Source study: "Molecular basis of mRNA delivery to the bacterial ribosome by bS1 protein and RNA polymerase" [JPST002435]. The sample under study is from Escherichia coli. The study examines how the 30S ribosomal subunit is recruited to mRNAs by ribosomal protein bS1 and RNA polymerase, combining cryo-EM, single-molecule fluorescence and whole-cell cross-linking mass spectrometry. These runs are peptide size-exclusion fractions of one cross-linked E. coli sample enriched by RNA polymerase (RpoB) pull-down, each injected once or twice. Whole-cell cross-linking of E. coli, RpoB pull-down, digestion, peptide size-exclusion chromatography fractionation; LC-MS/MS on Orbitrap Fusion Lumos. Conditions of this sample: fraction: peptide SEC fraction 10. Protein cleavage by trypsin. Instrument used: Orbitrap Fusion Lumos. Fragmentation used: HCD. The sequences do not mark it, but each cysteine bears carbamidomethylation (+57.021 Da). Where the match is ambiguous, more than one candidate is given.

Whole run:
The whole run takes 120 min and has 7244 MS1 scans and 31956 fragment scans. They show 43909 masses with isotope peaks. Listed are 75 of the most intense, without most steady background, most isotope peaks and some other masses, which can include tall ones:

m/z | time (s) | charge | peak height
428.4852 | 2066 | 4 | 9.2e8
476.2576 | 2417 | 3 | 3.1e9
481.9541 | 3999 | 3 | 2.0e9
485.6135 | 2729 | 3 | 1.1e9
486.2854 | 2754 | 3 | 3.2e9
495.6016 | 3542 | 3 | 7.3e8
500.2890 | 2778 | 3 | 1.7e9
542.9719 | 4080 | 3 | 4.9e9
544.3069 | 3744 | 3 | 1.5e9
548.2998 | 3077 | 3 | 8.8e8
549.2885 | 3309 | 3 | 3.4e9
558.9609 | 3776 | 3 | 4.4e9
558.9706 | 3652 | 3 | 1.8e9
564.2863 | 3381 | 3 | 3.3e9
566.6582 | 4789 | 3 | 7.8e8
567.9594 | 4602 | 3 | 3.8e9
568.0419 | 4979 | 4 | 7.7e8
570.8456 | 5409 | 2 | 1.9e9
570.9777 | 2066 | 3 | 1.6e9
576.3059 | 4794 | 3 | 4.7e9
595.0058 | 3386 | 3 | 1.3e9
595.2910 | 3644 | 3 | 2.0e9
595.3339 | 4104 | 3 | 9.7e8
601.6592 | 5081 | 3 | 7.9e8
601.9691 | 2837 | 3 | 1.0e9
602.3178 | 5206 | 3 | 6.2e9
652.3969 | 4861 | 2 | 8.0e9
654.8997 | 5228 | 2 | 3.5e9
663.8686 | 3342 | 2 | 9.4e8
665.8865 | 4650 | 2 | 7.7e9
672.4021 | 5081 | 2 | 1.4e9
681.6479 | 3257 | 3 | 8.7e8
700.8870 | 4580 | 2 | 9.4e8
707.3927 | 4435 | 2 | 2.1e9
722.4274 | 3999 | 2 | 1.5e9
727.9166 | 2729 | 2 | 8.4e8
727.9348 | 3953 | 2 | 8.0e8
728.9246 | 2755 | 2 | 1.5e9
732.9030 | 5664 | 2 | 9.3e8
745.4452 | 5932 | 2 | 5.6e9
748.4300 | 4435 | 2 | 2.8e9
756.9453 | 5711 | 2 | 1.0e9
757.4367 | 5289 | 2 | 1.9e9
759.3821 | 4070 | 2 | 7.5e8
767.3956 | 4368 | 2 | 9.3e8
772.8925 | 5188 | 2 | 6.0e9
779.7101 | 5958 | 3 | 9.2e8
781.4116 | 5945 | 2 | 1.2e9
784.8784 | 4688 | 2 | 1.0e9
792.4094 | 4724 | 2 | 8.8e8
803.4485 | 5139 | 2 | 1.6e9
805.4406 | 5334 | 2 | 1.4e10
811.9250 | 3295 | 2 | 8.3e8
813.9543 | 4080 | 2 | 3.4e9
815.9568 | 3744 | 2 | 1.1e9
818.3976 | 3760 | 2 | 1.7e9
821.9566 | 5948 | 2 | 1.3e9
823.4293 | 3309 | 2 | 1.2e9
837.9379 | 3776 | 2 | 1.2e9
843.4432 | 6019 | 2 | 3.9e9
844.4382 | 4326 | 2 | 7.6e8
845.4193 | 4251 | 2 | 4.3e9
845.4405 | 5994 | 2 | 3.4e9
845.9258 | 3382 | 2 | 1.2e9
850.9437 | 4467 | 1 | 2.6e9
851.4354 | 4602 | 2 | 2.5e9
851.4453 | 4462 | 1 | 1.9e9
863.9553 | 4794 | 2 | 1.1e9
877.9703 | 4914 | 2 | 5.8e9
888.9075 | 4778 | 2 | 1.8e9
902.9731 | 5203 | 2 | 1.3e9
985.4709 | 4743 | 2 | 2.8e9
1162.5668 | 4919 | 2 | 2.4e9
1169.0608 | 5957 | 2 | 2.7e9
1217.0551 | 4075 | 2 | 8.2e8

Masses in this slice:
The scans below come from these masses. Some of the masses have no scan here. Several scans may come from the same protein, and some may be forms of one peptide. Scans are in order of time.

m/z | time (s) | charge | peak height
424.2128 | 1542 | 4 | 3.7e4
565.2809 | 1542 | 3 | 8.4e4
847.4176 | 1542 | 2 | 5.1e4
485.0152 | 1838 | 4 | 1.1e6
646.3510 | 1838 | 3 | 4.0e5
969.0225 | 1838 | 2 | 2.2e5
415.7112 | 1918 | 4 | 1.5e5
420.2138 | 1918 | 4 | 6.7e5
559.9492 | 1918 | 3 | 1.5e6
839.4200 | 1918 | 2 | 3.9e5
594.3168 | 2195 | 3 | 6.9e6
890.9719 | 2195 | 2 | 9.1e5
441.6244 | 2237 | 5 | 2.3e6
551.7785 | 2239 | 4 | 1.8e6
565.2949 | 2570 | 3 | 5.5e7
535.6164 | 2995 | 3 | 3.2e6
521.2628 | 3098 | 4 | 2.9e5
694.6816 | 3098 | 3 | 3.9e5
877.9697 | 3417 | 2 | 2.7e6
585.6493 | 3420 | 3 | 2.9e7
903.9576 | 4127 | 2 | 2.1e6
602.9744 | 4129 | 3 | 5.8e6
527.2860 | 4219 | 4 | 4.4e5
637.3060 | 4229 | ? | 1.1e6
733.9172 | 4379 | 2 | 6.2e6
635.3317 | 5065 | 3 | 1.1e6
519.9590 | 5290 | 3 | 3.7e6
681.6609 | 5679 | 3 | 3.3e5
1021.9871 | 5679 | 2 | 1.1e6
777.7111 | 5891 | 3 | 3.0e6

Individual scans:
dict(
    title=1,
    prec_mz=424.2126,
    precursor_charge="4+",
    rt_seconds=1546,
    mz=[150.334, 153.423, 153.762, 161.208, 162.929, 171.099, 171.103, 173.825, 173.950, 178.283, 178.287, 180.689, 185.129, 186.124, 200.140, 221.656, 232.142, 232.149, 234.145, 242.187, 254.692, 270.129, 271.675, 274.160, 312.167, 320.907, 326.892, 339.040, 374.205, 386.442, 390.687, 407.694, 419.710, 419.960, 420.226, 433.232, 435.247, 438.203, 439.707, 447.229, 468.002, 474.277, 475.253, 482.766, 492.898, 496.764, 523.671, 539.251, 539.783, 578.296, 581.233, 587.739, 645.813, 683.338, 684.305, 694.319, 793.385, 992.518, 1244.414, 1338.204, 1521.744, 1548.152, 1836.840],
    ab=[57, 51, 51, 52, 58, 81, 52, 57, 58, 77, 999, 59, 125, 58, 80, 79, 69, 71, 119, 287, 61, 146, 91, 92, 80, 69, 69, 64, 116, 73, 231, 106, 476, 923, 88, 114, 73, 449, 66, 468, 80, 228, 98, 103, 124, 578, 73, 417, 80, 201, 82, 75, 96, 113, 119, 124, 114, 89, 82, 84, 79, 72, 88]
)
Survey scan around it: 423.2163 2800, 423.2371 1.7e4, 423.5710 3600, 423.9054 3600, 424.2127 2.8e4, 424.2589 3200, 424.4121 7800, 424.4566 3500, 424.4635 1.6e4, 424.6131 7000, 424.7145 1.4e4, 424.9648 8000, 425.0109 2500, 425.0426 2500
Peak labels: {"200.140": "b2", "234.145": "y2", "270.129": "y5++", "374.205": "y4-CH4SO", "390.687": "b8++", "419.710": "parent-H2O++++", "419.960": "parent-NH3++++", "438.203": "y4", "447.229": "b9++", "475.253": "y5-CH4SO", "496.764": "b10++", "539.251": "y5", "578.296": "b11++", "645.813": "y12-H2O++", "684.305": "y6-H2O", "992.518": "b10"}
Candidates:
1) AKDAAGHELVYTGM[Oxidation]SK	90%

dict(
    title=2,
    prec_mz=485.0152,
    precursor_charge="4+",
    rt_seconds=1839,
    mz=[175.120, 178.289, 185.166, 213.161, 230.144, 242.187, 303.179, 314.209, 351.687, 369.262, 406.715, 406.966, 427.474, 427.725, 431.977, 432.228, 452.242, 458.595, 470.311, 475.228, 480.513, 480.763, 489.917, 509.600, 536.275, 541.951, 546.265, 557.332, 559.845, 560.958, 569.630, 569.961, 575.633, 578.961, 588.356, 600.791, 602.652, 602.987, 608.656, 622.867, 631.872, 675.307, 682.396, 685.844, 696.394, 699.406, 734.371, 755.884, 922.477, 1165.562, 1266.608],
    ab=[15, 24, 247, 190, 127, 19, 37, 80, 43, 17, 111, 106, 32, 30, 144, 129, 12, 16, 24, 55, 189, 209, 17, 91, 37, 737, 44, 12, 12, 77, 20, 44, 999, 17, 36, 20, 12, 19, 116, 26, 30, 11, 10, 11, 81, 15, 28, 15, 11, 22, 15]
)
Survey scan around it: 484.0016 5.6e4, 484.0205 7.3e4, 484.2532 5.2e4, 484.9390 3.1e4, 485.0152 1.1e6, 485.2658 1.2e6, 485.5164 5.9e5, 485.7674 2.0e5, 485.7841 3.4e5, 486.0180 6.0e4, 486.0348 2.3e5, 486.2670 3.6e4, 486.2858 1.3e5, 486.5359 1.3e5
Peak labels: {"175.120": "y1", "185.166": "a2", "213.161": "b2", "230.144": "y3++", "314.209": "b3", "351.687": "y6++", "406.715": "y15++++", "406.966": "y15++++ isotope", "431.977": "y16++++", "432.228": "y16++++ isotope", "480.513": "parent-H2O++++", "480.763": "parent-NH3++++", "509.600": "y14+++", "541.951": "y15+++", "575.633": "y16+++", "600.791": "y11++", "608.656": "y17+++"}
Candidates:
1) LVTPGIRPQGSEAGDQRR	90%

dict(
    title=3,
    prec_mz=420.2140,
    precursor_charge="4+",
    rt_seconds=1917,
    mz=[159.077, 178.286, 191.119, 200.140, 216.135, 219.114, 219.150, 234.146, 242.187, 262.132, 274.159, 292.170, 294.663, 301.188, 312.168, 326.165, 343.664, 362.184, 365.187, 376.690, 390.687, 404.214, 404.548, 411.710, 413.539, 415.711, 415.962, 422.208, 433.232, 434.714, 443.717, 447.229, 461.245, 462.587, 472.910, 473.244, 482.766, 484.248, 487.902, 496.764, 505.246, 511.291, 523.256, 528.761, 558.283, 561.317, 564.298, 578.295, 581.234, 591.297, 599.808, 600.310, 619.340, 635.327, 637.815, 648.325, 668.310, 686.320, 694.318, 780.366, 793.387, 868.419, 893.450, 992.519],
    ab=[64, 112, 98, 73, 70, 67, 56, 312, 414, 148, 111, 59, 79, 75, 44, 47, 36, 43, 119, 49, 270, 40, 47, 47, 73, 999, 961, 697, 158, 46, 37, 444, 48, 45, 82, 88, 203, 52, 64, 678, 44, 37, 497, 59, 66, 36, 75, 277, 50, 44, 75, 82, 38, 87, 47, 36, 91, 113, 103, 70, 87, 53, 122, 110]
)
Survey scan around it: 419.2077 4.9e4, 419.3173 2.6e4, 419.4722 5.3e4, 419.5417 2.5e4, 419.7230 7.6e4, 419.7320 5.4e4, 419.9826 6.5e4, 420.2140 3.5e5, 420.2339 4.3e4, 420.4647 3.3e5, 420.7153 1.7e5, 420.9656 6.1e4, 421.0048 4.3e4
Against scan 1, the neutral mass is about 15.99 Da lighter. The peaks in common include scan 1's b2, b8++, b9++, b10, b10++, b11++ and y2. Moved by the same mass, divided by the ion's charge: that scan's y4 to 422.208, y5 to 523.256, y5++ to 262.132.
Peak labels: {"159.077": "int. TG", "200.140": "b2", "216.135": "y2-H2O", "234.146": "y2", "262.132": "y5++", "326.165": "b7++", "343.664": "y6++", "365.187": "y3", "390.687": "b8++", "415.711": "parent-H2O++++", "415.962": "parent-H2O++++ isotope", "422.208": "y4", "447.229": "b9++", "496.764": "b10++", "505.246": "y5-H2O", "523.256": "y5", "578.295": "b11++", "637.815": "y12-H2O++", "648.325": "b13-H2O++", "668.310": "y6-H2O", "686.320": "y6", "780.366": "b8", "893.450": "b9", "992.519": "b10"}
Candidates:
1) AKDAAGHELVYTGMSK	99%

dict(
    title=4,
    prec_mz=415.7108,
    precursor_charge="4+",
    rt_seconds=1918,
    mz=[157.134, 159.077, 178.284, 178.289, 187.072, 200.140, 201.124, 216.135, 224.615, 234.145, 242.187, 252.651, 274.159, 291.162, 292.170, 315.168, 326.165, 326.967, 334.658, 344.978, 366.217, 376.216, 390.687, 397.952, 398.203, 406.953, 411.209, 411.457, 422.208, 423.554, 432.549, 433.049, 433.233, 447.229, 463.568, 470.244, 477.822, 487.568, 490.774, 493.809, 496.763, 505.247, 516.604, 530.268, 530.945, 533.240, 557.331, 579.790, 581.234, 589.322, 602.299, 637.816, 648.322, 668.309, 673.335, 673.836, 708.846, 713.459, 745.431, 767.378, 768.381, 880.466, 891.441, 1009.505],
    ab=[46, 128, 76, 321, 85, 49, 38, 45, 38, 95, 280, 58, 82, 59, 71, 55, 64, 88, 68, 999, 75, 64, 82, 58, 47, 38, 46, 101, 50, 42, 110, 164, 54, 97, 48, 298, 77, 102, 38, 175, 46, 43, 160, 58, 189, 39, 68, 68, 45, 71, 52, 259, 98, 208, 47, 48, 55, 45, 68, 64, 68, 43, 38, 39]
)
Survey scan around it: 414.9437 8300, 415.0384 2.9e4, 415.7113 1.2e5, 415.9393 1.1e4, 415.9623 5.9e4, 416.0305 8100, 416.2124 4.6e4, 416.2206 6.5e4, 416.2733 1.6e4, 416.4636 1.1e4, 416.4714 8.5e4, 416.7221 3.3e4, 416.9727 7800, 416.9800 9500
Against scan 3, this peptide measures about 18.01 Da lighter. The peaks in common include that scan's b2, b7++, b8++, b9++, b10++, y2 and y4. Moved by the same mass, divided by the ion's charge: that scan's y5 to 505.247, y6 to 668.309, y6++ to 334.658.
Peak labels: {"200.140": "b2", "216.135": "y2-H2O", "234.145": "y2", "315.168": "b3", "326.165": "b7++", "334.658": "y6++", "390.687": "b8++", "397.952": "y15++++", "398.203": "y15++++ isotope", "411.209": "parent-H2O++++", "411.457": "parent-NH3++++", "422.208": "y4", "432.549": "b13+++", "447.229": "b9++", "487.568": "y14+++", "496.763": "b10++", "505.247": "y5", "530.268": "y15+++", "602.299": "y11++", "637.816": "y12++", "648.322": "b13++", "668.309": "y6", "673.335": "y13++", "673.836": "y13++ isotope", "767.378": "y7", "880.466": "y8", "1009.505": "y9"}
Candidates:
1) AKDAAGHELVYT[Dehydrated]GMSK	90%

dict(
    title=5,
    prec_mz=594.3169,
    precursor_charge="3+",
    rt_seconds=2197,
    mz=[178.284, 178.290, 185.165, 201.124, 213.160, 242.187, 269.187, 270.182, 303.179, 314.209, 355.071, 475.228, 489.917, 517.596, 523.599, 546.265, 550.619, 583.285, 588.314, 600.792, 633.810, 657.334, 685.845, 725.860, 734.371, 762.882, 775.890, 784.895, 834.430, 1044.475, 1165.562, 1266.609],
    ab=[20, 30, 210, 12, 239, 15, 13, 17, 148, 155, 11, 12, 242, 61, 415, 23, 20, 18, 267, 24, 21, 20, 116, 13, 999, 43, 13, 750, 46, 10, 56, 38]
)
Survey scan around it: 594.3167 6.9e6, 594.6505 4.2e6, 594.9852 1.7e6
Against scan 2, the neutral mass is about 156.10 Da lighter. The peaks in common include that scan's b2 and b3. Moved by the same mass, divided by the ion's charge: scan 2's y15+++ to 489.917 (y14+++ here), y16+++ to 523.599 (y15+++ here).
Peak labels: {"185.165": "a2", "201.124": "int. VT", "213.160": "b2", "303.179": "y2", "314.209": "b3", "475.228": "y4", "489.917": "y14+++", "523.599": "y15+++", "546.265": "y5", "588.314": "parent-H2O+++", "600.792": "y11++", "657.334": "y12++", "685.845": "y13++", "725.860": "y14-NH3++", "734.371": "y14++", "775.890": "y15-H2O++", "784.895": "y15++", "834.430": "y16++", "1044.475": "y10"}
Candidates:
1) LVTPGIRPQGSEAGDQR	99%

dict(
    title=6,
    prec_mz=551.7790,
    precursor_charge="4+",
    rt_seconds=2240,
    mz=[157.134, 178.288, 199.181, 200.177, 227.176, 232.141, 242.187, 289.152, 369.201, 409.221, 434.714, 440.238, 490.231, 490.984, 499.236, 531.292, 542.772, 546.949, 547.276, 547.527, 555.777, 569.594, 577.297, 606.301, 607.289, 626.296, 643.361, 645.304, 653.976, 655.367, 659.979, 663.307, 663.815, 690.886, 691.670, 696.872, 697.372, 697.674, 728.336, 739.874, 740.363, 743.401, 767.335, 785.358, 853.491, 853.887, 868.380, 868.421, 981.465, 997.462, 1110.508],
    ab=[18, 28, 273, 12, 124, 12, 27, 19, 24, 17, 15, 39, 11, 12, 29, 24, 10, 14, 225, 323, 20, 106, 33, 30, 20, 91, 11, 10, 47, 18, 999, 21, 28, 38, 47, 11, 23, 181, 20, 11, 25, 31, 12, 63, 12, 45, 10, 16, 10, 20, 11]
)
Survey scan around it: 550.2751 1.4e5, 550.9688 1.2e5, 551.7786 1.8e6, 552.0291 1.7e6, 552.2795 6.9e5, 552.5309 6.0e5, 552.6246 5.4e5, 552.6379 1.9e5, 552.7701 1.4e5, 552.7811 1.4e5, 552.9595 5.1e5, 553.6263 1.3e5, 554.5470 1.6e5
Peak labels: {"199.181": "a2", "227.176": "b2", "232.141": "y2", "289.152": "y5++", "369.201": "y3", "409.221": "int. TGIH", "434.714": "y7++", "440.238": "y4", "490.231": "y8-H2O++", "499.236": "y8++", "547.276": "parent-H2O++++", "547.527": "parent-NH3++++", "555.777": "y9++", "569.594": "y14+++", "577.297": "y5", "606.301": "y10++", "607.289": "y15+++", "626.296": "y16+++", "659.979": "y17+++", "663.815": "y11++", "697.674": "y18+++", "728.336": "y12++", "740.363": "y6", "785.358": "y13++", "853.887": "y14++", "868.421": "y7", "997.462": "y8"}
Candidates:
1) LLTGIHNEDTIEQYHAHGR	99%

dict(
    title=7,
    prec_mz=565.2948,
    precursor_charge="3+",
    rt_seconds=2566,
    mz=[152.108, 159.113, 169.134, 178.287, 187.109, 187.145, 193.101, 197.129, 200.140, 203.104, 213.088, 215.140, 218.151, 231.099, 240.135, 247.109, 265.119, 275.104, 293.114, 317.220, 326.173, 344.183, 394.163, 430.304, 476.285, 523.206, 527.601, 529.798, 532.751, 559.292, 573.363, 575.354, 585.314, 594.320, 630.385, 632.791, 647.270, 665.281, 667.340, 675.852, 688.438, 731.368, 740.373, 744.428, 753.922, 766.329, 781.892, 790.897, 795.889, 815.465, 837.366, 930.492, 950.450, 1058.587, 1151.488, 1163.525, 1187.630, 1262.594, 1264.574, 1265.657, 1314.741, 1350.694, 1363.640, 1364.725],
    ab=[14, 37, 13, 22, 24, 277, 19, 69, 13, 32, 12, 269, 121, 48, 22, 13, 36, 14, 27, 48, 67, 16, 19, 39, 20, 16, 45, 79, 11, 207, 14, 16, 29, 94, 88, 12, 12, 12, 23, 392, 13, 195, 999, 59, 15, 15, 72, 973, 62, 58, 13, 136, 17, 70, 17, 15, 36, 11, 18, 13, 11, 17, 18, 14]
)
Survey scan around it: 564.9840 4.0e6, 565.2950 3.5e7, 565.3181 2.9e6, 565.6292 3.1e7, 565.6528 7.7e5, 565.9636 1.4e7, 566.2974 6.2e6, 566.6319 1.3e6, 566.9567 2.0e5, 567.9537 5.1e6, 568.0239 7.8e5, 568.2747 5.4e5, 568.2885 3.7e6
Peak labels: nothing assigned
Candidates: unknown

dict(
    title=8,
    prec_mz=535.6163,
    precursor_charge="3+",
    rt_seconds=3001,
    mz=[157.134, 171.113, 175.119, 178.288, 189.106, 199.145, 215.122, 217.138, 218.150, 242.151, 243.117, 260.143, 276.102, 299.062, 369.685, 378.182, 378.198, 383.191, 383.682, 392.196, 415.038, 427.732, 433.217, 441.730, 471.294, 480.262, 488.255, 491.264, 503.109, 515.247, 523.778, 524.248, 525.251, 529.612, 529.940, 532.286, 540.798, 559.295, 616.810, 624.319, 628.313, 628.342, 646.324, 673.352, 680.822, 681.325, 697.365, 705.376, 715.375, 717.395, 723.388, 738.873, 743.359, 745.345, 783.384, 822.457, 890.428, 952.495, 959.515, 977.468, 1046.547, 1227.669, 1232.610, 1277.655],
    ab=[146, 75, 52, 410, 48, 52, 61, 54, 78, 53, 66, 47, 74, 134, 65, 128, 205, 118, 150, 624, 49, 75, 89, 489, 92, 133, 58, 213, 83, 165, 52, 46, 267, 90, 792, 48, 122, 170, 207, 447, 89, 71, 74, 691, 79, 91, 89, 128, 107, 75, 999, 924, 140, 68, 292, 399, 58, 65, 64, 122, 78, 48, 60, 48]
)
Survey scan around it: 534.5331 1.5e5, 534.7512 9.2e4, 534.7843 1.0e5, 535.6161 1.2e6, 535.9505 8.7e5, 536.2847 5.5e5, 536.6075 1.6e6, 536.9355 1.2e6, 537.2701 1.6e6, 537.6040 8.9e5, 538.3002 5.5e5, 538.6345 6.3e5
Peak labels: {"199.145": "int. VV", "218.150": "y2", "243.117": "b2-NH3", "260.143": "b2", "378.182": "y3", "383.191": "b7-H2O++", "383.682": "b7-NH3++", "392.196": "b7++", "433.217": "b8-NH3++", "441.730": "b8++", "480.262": "y8++", "488.255": "b4", "491.264": "b9++", "523.778": "y9++", "525.251": "y4", "529.612": "parent-H2O+++", "529.940": "parent-NH3+++", "532.286": "b10-NH3++", "540.798": "b10++", "559.295": "b5", "616.810": "y11++", "624.319": "y5", "628.313": "b6-H2O", "646.324": "b6", "673.352": "y12++", "723.388": "y6", "738.873": "y13++", "783.384": "b7", "822.457": "y7", "959.515": "y8", "1046.547": "y9", "1227.669": "b11", "1232.610": "y11"}
Candidates:
1) KMLDASHVVVFCAK	99%

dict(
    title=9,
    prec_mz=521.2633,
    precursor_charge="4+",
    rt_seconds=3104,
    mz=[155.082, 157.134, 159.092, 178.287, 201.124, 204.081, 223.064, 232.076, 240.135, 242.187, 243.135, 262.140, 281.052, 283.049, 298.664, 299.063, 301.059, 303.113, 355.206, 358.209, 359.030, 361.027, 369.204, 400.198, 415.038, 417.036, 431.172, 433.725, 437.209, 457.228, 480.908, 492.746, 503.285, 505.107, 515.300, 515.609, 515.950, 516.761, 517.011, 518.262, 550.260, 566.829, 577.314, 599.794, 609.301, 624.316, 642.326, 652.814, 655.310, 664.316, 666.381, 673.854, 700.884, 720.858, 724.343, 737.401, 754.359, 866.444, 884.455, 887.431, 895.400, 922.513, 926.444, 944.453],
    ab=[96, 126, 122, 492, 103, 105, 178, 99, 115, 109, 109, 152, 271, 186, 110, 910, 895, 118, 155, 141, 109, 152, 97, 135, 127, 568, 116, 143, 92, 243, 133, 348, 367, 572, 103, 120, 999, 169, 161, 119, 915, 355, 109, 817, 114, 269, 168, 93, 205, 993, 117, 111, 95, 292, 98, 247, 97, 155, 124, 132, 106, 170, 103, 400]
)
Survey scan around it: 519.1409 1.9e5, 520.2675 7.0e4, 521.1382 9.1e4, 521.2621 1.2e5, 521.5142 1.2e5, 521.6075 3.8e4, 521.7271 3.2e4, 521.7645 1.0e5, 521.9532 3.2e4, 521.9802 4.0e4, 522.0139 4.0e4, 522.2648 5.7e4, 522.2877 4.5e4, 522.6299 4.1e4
Peak labels: {"159.092": "imm(W)", "240.135": "b2-H2O", "369.204": "b6-H2O++", "400.198": "y11+++", "433.725": "b7-H2O++", "457.228": "y8++", "480.908": "y13+++", "492.746": "y9++", "516.761": "parent-H2O++++", "517.011": "parent-NH3++++", "518.262": "y10-CH4SO++", "550.260": "y10++", "599.794": "y11++", "624.316": "b5-H2O", "642.326": "b5", "655.310": "y12-H2O++", "664.316": "y12++", "720.858": "y13++", "737.401": "b6-H2O", "866.444": "b7-H2O", "884.455": "b7"}
Candidates:
1) EKPTWLEVDAGKM[Oxidation]EGTFK	90%

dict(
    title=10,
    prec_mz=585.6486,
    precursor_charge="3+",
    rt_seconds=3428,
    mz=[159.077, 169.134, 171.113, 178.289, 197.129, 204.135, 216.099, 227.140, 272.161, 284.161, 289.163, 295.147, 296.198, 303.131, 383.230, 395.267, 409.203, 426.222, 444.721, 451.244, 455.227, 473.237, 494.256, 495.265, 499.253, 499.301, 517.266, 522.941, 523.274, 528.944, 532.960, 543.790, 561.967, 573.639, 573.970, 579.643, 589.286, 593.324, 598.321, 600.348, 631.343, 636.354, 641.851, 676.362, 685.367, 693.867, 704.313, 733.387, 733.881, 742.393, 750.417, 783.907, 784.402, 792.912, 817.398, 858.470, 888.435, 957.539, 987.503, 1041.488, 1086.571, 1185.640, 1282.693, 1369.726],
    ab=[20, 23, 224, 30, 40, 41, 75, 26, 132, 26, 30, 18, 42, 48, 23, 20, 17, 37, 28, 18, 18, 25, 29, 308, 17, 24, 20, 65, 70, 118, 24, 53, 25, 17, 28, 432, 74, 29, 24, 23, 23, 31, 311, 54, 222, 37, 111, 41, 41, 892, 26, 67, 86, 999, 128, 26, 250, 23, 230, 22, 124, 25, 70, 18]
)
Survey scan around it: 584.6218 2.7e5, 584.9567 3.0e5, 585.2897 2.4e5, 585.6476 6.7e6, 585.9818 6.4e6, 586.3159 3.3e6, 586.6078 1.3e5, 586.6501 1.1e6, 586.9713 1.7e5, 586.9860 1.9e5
Peak labels: {"169.134": "int. PV-CO", "171.113": "b2", "197.129": "int. PV", "216.099": "int. TN", "272.161": "b3", "284.161": "int. SPV", "289.163": "y2", "295.147": "y4++", "296.198": "int. PVV", "303.131": "int. TNS", "383.230": "int. SPVV", "395.267": "int. PVVV", "409.203": "y6++", "426.222": "y3", "444.721": "y7++", "455.227": "b5-H2O", "473.237": "b5", "494.256": "y8++", "495.265": "y13+++", "528.944": "y14+++", "543.790": "y9++", "561.967": "y15+++", "579.643": "parent-H2O+++", "589.286": "y4", "593.324": "y10++", "641.851": "y11++", "676.362": "y12-H2O++", "685.367": "y12++", "704.313": "y5", "733.387": "y13-H2O++", "733.881": "b14++", "742.393": "y13++", "750.417": "b8-H2O", "783.907": "y14-H2O++", "784.402": "y14-NH3++", "792.912": "y14++", "817.398": "y6", "888.435": "y7", "987.503": "y8", "1086.571": "y9", "1185.640": "y10", "1282.693": "y11", "1369.726": "y12"}
Candidates:
1) AVTNSPVVVALDYHNR	99%

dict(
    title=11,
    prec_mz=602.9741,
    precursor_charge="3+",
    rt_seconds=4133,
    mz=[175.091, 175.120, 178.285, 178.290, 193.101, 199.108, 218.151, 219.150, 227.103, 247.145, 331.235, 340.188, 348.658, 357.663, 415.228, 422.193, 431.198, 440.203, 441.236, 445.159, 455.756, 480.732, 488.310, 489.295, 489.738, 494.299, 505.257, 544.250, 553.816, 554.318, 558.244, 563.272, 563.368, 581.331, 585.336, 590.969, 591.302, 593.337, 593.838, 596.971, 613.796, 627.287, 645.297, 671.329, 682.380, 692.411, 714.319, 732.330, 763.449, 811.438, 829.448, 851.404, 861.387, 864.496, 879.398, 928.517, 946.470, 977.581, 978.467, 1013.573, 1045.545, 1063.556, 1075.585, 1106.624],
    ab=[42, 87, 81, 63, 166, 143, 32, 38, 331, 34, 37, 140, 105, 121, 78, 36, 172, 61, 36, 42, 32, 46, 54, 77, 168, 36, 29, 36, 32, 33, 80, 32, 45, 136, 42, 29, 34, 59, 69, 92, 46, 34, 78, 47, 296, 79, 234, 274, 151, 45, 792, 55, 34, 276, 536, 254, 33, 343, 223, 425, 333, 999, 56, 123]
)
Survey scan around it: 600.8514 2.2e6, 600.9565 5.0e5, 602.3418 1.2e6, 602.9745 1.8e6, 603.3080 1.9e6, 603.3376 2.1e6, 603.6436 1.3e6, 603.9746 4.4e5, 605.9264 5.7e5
Peak labels: {"218.151": "y2", "219.150": "int. FV-CO", "247.145": "int. FV", "331.235": "y3", "357.663": "b8-H2O++", "415.228": "y7++", "431.198": "b9-H2O++", "440.203": "b9++", "455.756": "y8-H2O++", "480.732": "b10-H2O++", "489.738": "b10++", "494.299": "y4", "544.250": "b6", "563.272": "b11++", "581.331": "y5", "596.971": "parent-H2O+++", "613.796": "b12++", "627.287": "b7-H2O", "645.297": "b7", "682.380": "y6", "714.319": "b8-H2O", "732.330": "b8", "811.438": "y7-H2O", "829.448": "y7", "851.404": "a9", "861.387": "b9-H2O", "879.398": "b9", "928.517": "y8", "978.467": "b10", "1075.585": "y9"}
Candidates:
1) RADGSGTSFVFTSYLAK	99%

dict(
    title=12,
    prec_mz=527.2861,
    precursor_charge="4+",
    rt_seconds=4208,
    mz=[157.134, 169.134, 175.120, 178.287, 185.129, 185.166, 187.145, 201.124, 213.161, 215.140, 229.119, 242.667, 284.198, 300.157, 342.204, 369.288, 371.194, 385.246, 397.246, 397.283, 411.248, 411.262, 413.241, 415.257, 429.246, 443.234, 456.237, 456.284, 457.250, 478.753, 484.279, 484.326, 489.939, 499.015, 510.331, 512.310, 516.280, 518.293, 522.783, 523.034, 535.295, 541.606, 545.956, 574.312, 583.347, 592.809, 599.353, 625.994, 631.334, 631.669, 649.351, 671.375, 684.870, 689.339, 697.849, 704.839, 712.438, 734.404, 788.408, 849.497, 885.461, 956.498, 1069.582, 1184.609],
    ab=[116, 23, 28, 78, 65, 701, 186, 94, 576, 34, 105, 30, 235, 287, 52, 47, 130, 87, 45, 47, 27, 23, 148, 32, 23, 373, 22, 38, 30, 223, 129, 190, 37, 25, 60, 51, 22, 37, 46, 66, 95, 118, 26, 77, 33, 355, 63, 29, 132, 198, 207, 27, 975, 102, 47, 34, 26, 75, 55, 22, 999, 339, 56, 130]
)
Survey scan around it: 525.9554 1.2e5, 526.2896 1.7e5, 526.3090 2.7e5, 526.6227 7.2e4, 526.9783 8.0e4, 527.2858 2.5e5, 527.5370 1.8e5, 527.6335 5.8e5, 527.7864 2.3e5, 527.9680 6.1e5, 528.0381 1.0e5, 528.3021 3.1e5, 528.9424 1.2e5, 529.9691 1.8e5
Peak labels: {"187.145": "a2", "215.140": "b2", "242.667": "y4++", "429.246": "y10+++", "484.326": "y4", "518.293": "y8++", "522.783": "parent-H2O++++", "523.034": "parent-NH3++++", "541.606": "b13+++", "599.353": "y5", "631.334": "y15+++", "631.669": "y15+++ isotope", "697.849": "b11++", "712.438": "y6", "849.497": "y7"}
Candidates:
1) TIKEYADHIWHIDPVRL	90%
Probable second peptide in the scan: LVAIDIAPVDYHVR [z=3] - y1 175.120, b2 213.161, b3 284.198, b4 397.283, y3 411.248, b5 512.310, y4 574.312, y5 689.339, y6 788.408, y7 885.461, y8 956.498, y9 1069.582, y10 1184.609

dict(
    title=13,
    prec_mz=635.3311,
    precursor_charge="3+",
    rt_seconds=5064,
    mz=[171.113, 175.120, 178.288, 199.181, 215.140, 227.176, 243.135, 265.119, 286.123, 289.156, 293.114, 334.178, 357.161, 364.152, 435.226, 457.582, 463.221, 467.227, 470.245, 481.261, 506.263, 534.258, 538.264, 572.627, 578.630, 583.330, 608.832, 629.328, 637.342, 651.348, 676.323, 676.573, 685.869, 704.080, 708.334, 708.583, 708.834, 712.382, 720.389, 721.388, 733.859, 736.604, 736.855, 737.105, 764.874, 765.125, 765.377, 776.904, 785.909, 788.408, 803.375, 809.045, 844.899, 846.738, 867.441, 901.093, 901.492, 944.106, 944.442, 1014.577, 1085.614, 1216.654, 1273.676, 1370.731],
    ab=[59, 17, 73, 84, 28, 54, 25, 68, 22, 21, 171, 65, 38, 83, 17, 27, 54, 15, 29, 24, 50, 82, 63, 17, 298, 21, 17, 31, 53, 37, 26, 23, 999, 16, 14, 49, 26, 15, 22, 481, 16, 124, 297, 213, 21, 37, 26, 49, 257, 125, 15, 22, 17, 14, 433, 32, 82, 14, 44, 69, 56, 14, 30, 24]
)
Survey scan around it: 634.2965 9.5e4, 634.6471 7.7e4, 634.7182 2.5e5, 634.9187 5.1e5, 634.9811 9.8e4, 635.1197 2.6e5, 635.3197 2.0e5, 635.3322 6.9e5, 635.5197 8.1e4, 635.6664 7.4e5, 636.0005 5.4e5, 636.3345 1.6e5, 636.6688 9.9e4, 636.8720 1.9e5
Peak labels: {"171.113": "b2", "175.120": "y1", "199.181": "int. LL-CO", "227.176": "int. LL", "265.119": "int. YE-CO", "286.123": "int. PGM", "293.114": "int. YE", "334.178": "b3", "357.161": "int. APGM", "364.152": "int. YEA", "435.226": "a4", "463.221": "b4", "467.227": "y3", "470.245": "int. PGMAL", "506.263": "a5", "534.258": "b5", "538.264": "y4", "578.630": "y15+++", "583.330": "int. PGMALL", "608.832": "y10++", "629.328": "parent-H2O+++", "637.342": "y11++", "651.348": "y5", "685.869": "y12++", "712.382": "y13-H2O++", "721.388": "y13++", "776.904": "y14-H2O++", "785.909": "y14++", "788.408": "y6", "867.441": "y15++", "901.492": "y7", "1014.577": "y8", "1085.614": "y9", "1216.654": "y10", "1273.676": "y11", "1370.731": "y12"}
Candidates:
1) GIYEAPGMALLHIAYER	99%

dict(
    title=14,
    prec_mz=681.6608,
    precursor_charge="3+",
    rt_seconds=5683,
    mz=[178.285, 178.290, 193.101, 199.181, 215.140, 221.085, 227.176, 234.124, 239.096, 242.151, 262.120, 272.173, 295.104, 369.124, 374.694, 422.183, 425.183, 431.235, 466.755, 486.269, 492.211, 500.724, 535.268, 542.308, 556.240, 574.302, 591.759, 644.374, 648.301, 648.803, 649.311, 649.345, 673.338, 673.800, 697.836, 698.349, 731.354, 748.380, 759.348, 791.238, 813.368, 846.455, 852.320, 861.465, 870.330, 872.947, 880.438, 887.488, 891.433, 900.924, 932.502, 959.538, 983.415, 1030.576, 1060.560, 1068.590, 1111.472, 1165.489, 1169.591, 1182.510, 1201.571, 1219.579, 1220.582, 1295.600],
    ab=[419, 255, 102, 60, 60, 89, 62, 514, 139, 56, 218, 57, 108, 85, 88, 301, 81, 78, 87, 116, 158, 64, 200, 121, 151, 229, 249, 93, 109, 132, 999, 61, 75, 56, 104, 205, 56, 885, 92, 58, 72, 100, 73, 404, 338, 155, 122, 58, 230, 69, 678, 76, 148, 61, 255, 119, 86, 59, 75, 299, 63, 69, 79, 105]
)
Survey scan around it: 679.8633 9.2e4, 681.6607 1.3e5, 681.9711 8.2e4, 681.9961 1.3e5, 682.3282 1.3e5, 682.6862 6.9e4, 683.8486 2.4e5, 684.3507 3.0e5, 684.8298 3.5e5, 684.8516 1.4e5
Peak labels: {"234.124": "a2", "242.151": "int. LQ", "262.120": "b2", "374.694": "y6++", "422.183": "y3", "425.183": "b3", "431.235": "y7++", "466.755": "y8++", "535.268": "y4", "649.311": "y5", "731.354": "y6-NH3", "748.380": "y6", "852.320": "b7-H2O", "861.465": "y7", "870.330": "b7", "891.433": "y15++", "932.502": "y8", "983.415": "b8", "1060.560": "y9", "1111.472": "b9", "1165.489": "b10-NH3", "1182.510": "b10", "1295.600": "b11"}
Candidates:
1) NFYDDTNLQALVNLCSR	99%

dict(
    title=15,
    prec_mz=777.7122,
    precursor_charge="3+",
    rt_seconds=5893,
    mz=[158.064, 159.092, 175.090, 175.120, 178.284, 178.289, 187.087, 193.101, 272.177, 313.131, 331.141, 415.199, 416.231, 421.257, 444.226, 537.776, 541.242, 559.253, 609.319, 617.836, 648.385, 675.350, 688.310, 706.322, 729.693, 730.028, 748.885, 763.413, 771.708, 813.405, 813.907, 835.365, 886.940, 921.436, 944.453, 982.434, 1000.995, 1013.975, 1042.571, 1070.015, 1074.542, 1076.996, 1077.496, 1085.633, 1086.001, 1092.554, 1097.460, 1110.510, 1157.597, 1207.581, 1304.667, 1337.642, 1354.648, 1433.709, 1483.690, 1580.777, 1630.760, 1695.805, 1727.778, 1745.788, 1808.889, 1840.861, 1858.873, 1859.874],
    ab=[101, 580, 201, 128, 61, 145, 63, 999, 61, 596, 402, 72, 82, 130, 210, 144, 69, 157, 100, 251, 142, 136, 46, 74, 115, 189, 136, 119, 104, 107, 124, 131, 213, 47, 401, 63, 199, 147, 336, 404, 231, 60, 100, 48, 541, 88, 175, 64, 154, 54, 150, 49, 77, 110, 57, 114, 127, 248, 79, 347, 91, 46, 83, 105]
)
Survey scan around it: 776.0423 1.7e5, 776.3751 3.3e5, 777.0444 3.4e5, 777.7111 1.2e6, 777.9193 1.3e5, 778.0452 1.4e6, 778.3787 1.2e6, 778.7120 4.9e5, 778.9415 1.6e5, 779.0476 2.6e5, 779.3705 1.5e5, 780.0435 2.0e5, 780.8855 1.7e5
Peak labels: nothing assigned
Candidates: none found

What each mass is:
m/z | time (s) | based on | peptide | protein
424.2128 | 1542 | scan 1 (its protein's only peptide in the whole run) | AKDAAGHELVYTGM[Oxidation]SK | leuS (rests on one peptide)
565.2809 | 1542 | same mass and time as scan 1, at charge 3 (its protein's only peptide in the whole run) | AKDAAGHELVYTGM[Oxidation]SK | leuS (rests on one peptide)
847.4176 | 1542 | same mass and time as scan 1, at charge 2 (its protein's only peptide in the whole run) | AKDAAGHELVYTGM[Oxidation]SK | leuS (rests on one peptide)
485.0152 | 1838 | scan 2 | LVTPGIRPQGSEAGDQRR | pyrF
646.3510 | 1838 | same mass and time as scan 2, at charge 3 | LVTPGIRPQGSEAGDQRR | pyrF
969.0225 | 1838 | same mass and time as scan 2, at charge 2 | LVTPGIRPQGSEAGDQRR | pyrF
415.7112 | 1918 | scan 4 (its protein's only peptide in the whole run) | AKDAAGHELVYT[Dehydrated]GMSK | leuS (rests on one peptide)
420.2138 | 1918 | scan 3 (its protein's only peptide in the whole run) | AKDAAGHELVYTGMSK | leuS (rests on one peptide)
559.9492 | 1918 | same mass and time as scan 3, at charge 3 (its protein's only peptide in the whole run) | AKDAAGHELVYTGMSK | leuS (rests on one peptide)
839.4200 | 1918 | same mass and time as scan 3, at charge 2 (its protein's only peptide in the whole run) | AKDAAGHELVYTGMSK | leuS (rests on one peptide)
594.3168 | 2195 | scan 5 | LVTPGIRPQGSEAGDQR | pyrF
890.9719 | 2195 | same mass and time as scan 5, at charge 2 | LVTPGIRPQGSEAGDQR | pyrF
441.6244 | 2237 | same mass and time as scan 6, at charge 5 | LLTGIHNEDTIEQYHAHGR | argG
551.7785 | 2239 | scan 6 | LLTGIHNEDTIEQYHAHGR | argG
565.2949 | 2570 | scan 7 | unknown | -
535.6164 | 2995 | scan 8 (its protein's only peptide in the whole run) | KMLDASHVVVFCAK | nfsB (rests on one peptide)
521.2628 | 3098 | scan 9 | EKPTWLEVDAGKM[Oxidation]EGTFK | rpsD
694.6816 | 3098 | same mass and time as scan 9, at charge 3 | EKPTWLEVDAGKM[Oxidation]EGTFK | rpsD
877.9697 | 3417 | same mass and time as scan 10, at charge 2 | AVTNSPVVVALDYHNR | pyrF
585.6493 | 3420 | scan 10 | AVTNSPVVVALDYHNR | pyrF
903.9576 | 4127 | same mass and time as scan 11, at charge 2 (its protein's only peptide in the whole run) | RADGSGTSFVFTSYLAK | pstS (rests on one peptide)
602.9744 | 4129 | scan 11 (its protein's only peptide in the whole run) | RADGSGTSFVFTSYLAK | pstS (rests on one peptide)
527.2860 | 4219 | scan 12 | TIKEYADHIWHIDPVRL | glgP
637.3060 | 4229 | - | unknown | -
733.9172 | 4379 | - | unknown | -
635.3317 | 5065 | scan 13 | GIYEAPGMALLHIAYER | argG
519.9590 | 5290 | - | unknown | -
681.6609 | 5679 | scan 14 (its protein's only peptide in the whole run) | NFYDDTNLQALVNLCSR | csiE (rests on one peptide)
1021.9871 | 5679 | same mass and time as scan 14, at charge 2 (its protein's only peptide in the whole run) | NFYDDTNLQALVNLCSR | csiE (rests on one peptide)
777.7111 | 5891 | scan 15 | unknown | -

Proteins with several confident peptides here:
- Scans 2, 5 and 10: 3 peptides of Orotidine 5'-phosphate decarboxylase (pyrF, P08244). These scans cover residues 11-26 and 186-203 of its 245 residues.
- Scans 6 and 13: 2 peptides of Argininosuccinate synthase (argG, Q8X9M0). These scans cover residues 290-325 of its 447 residues.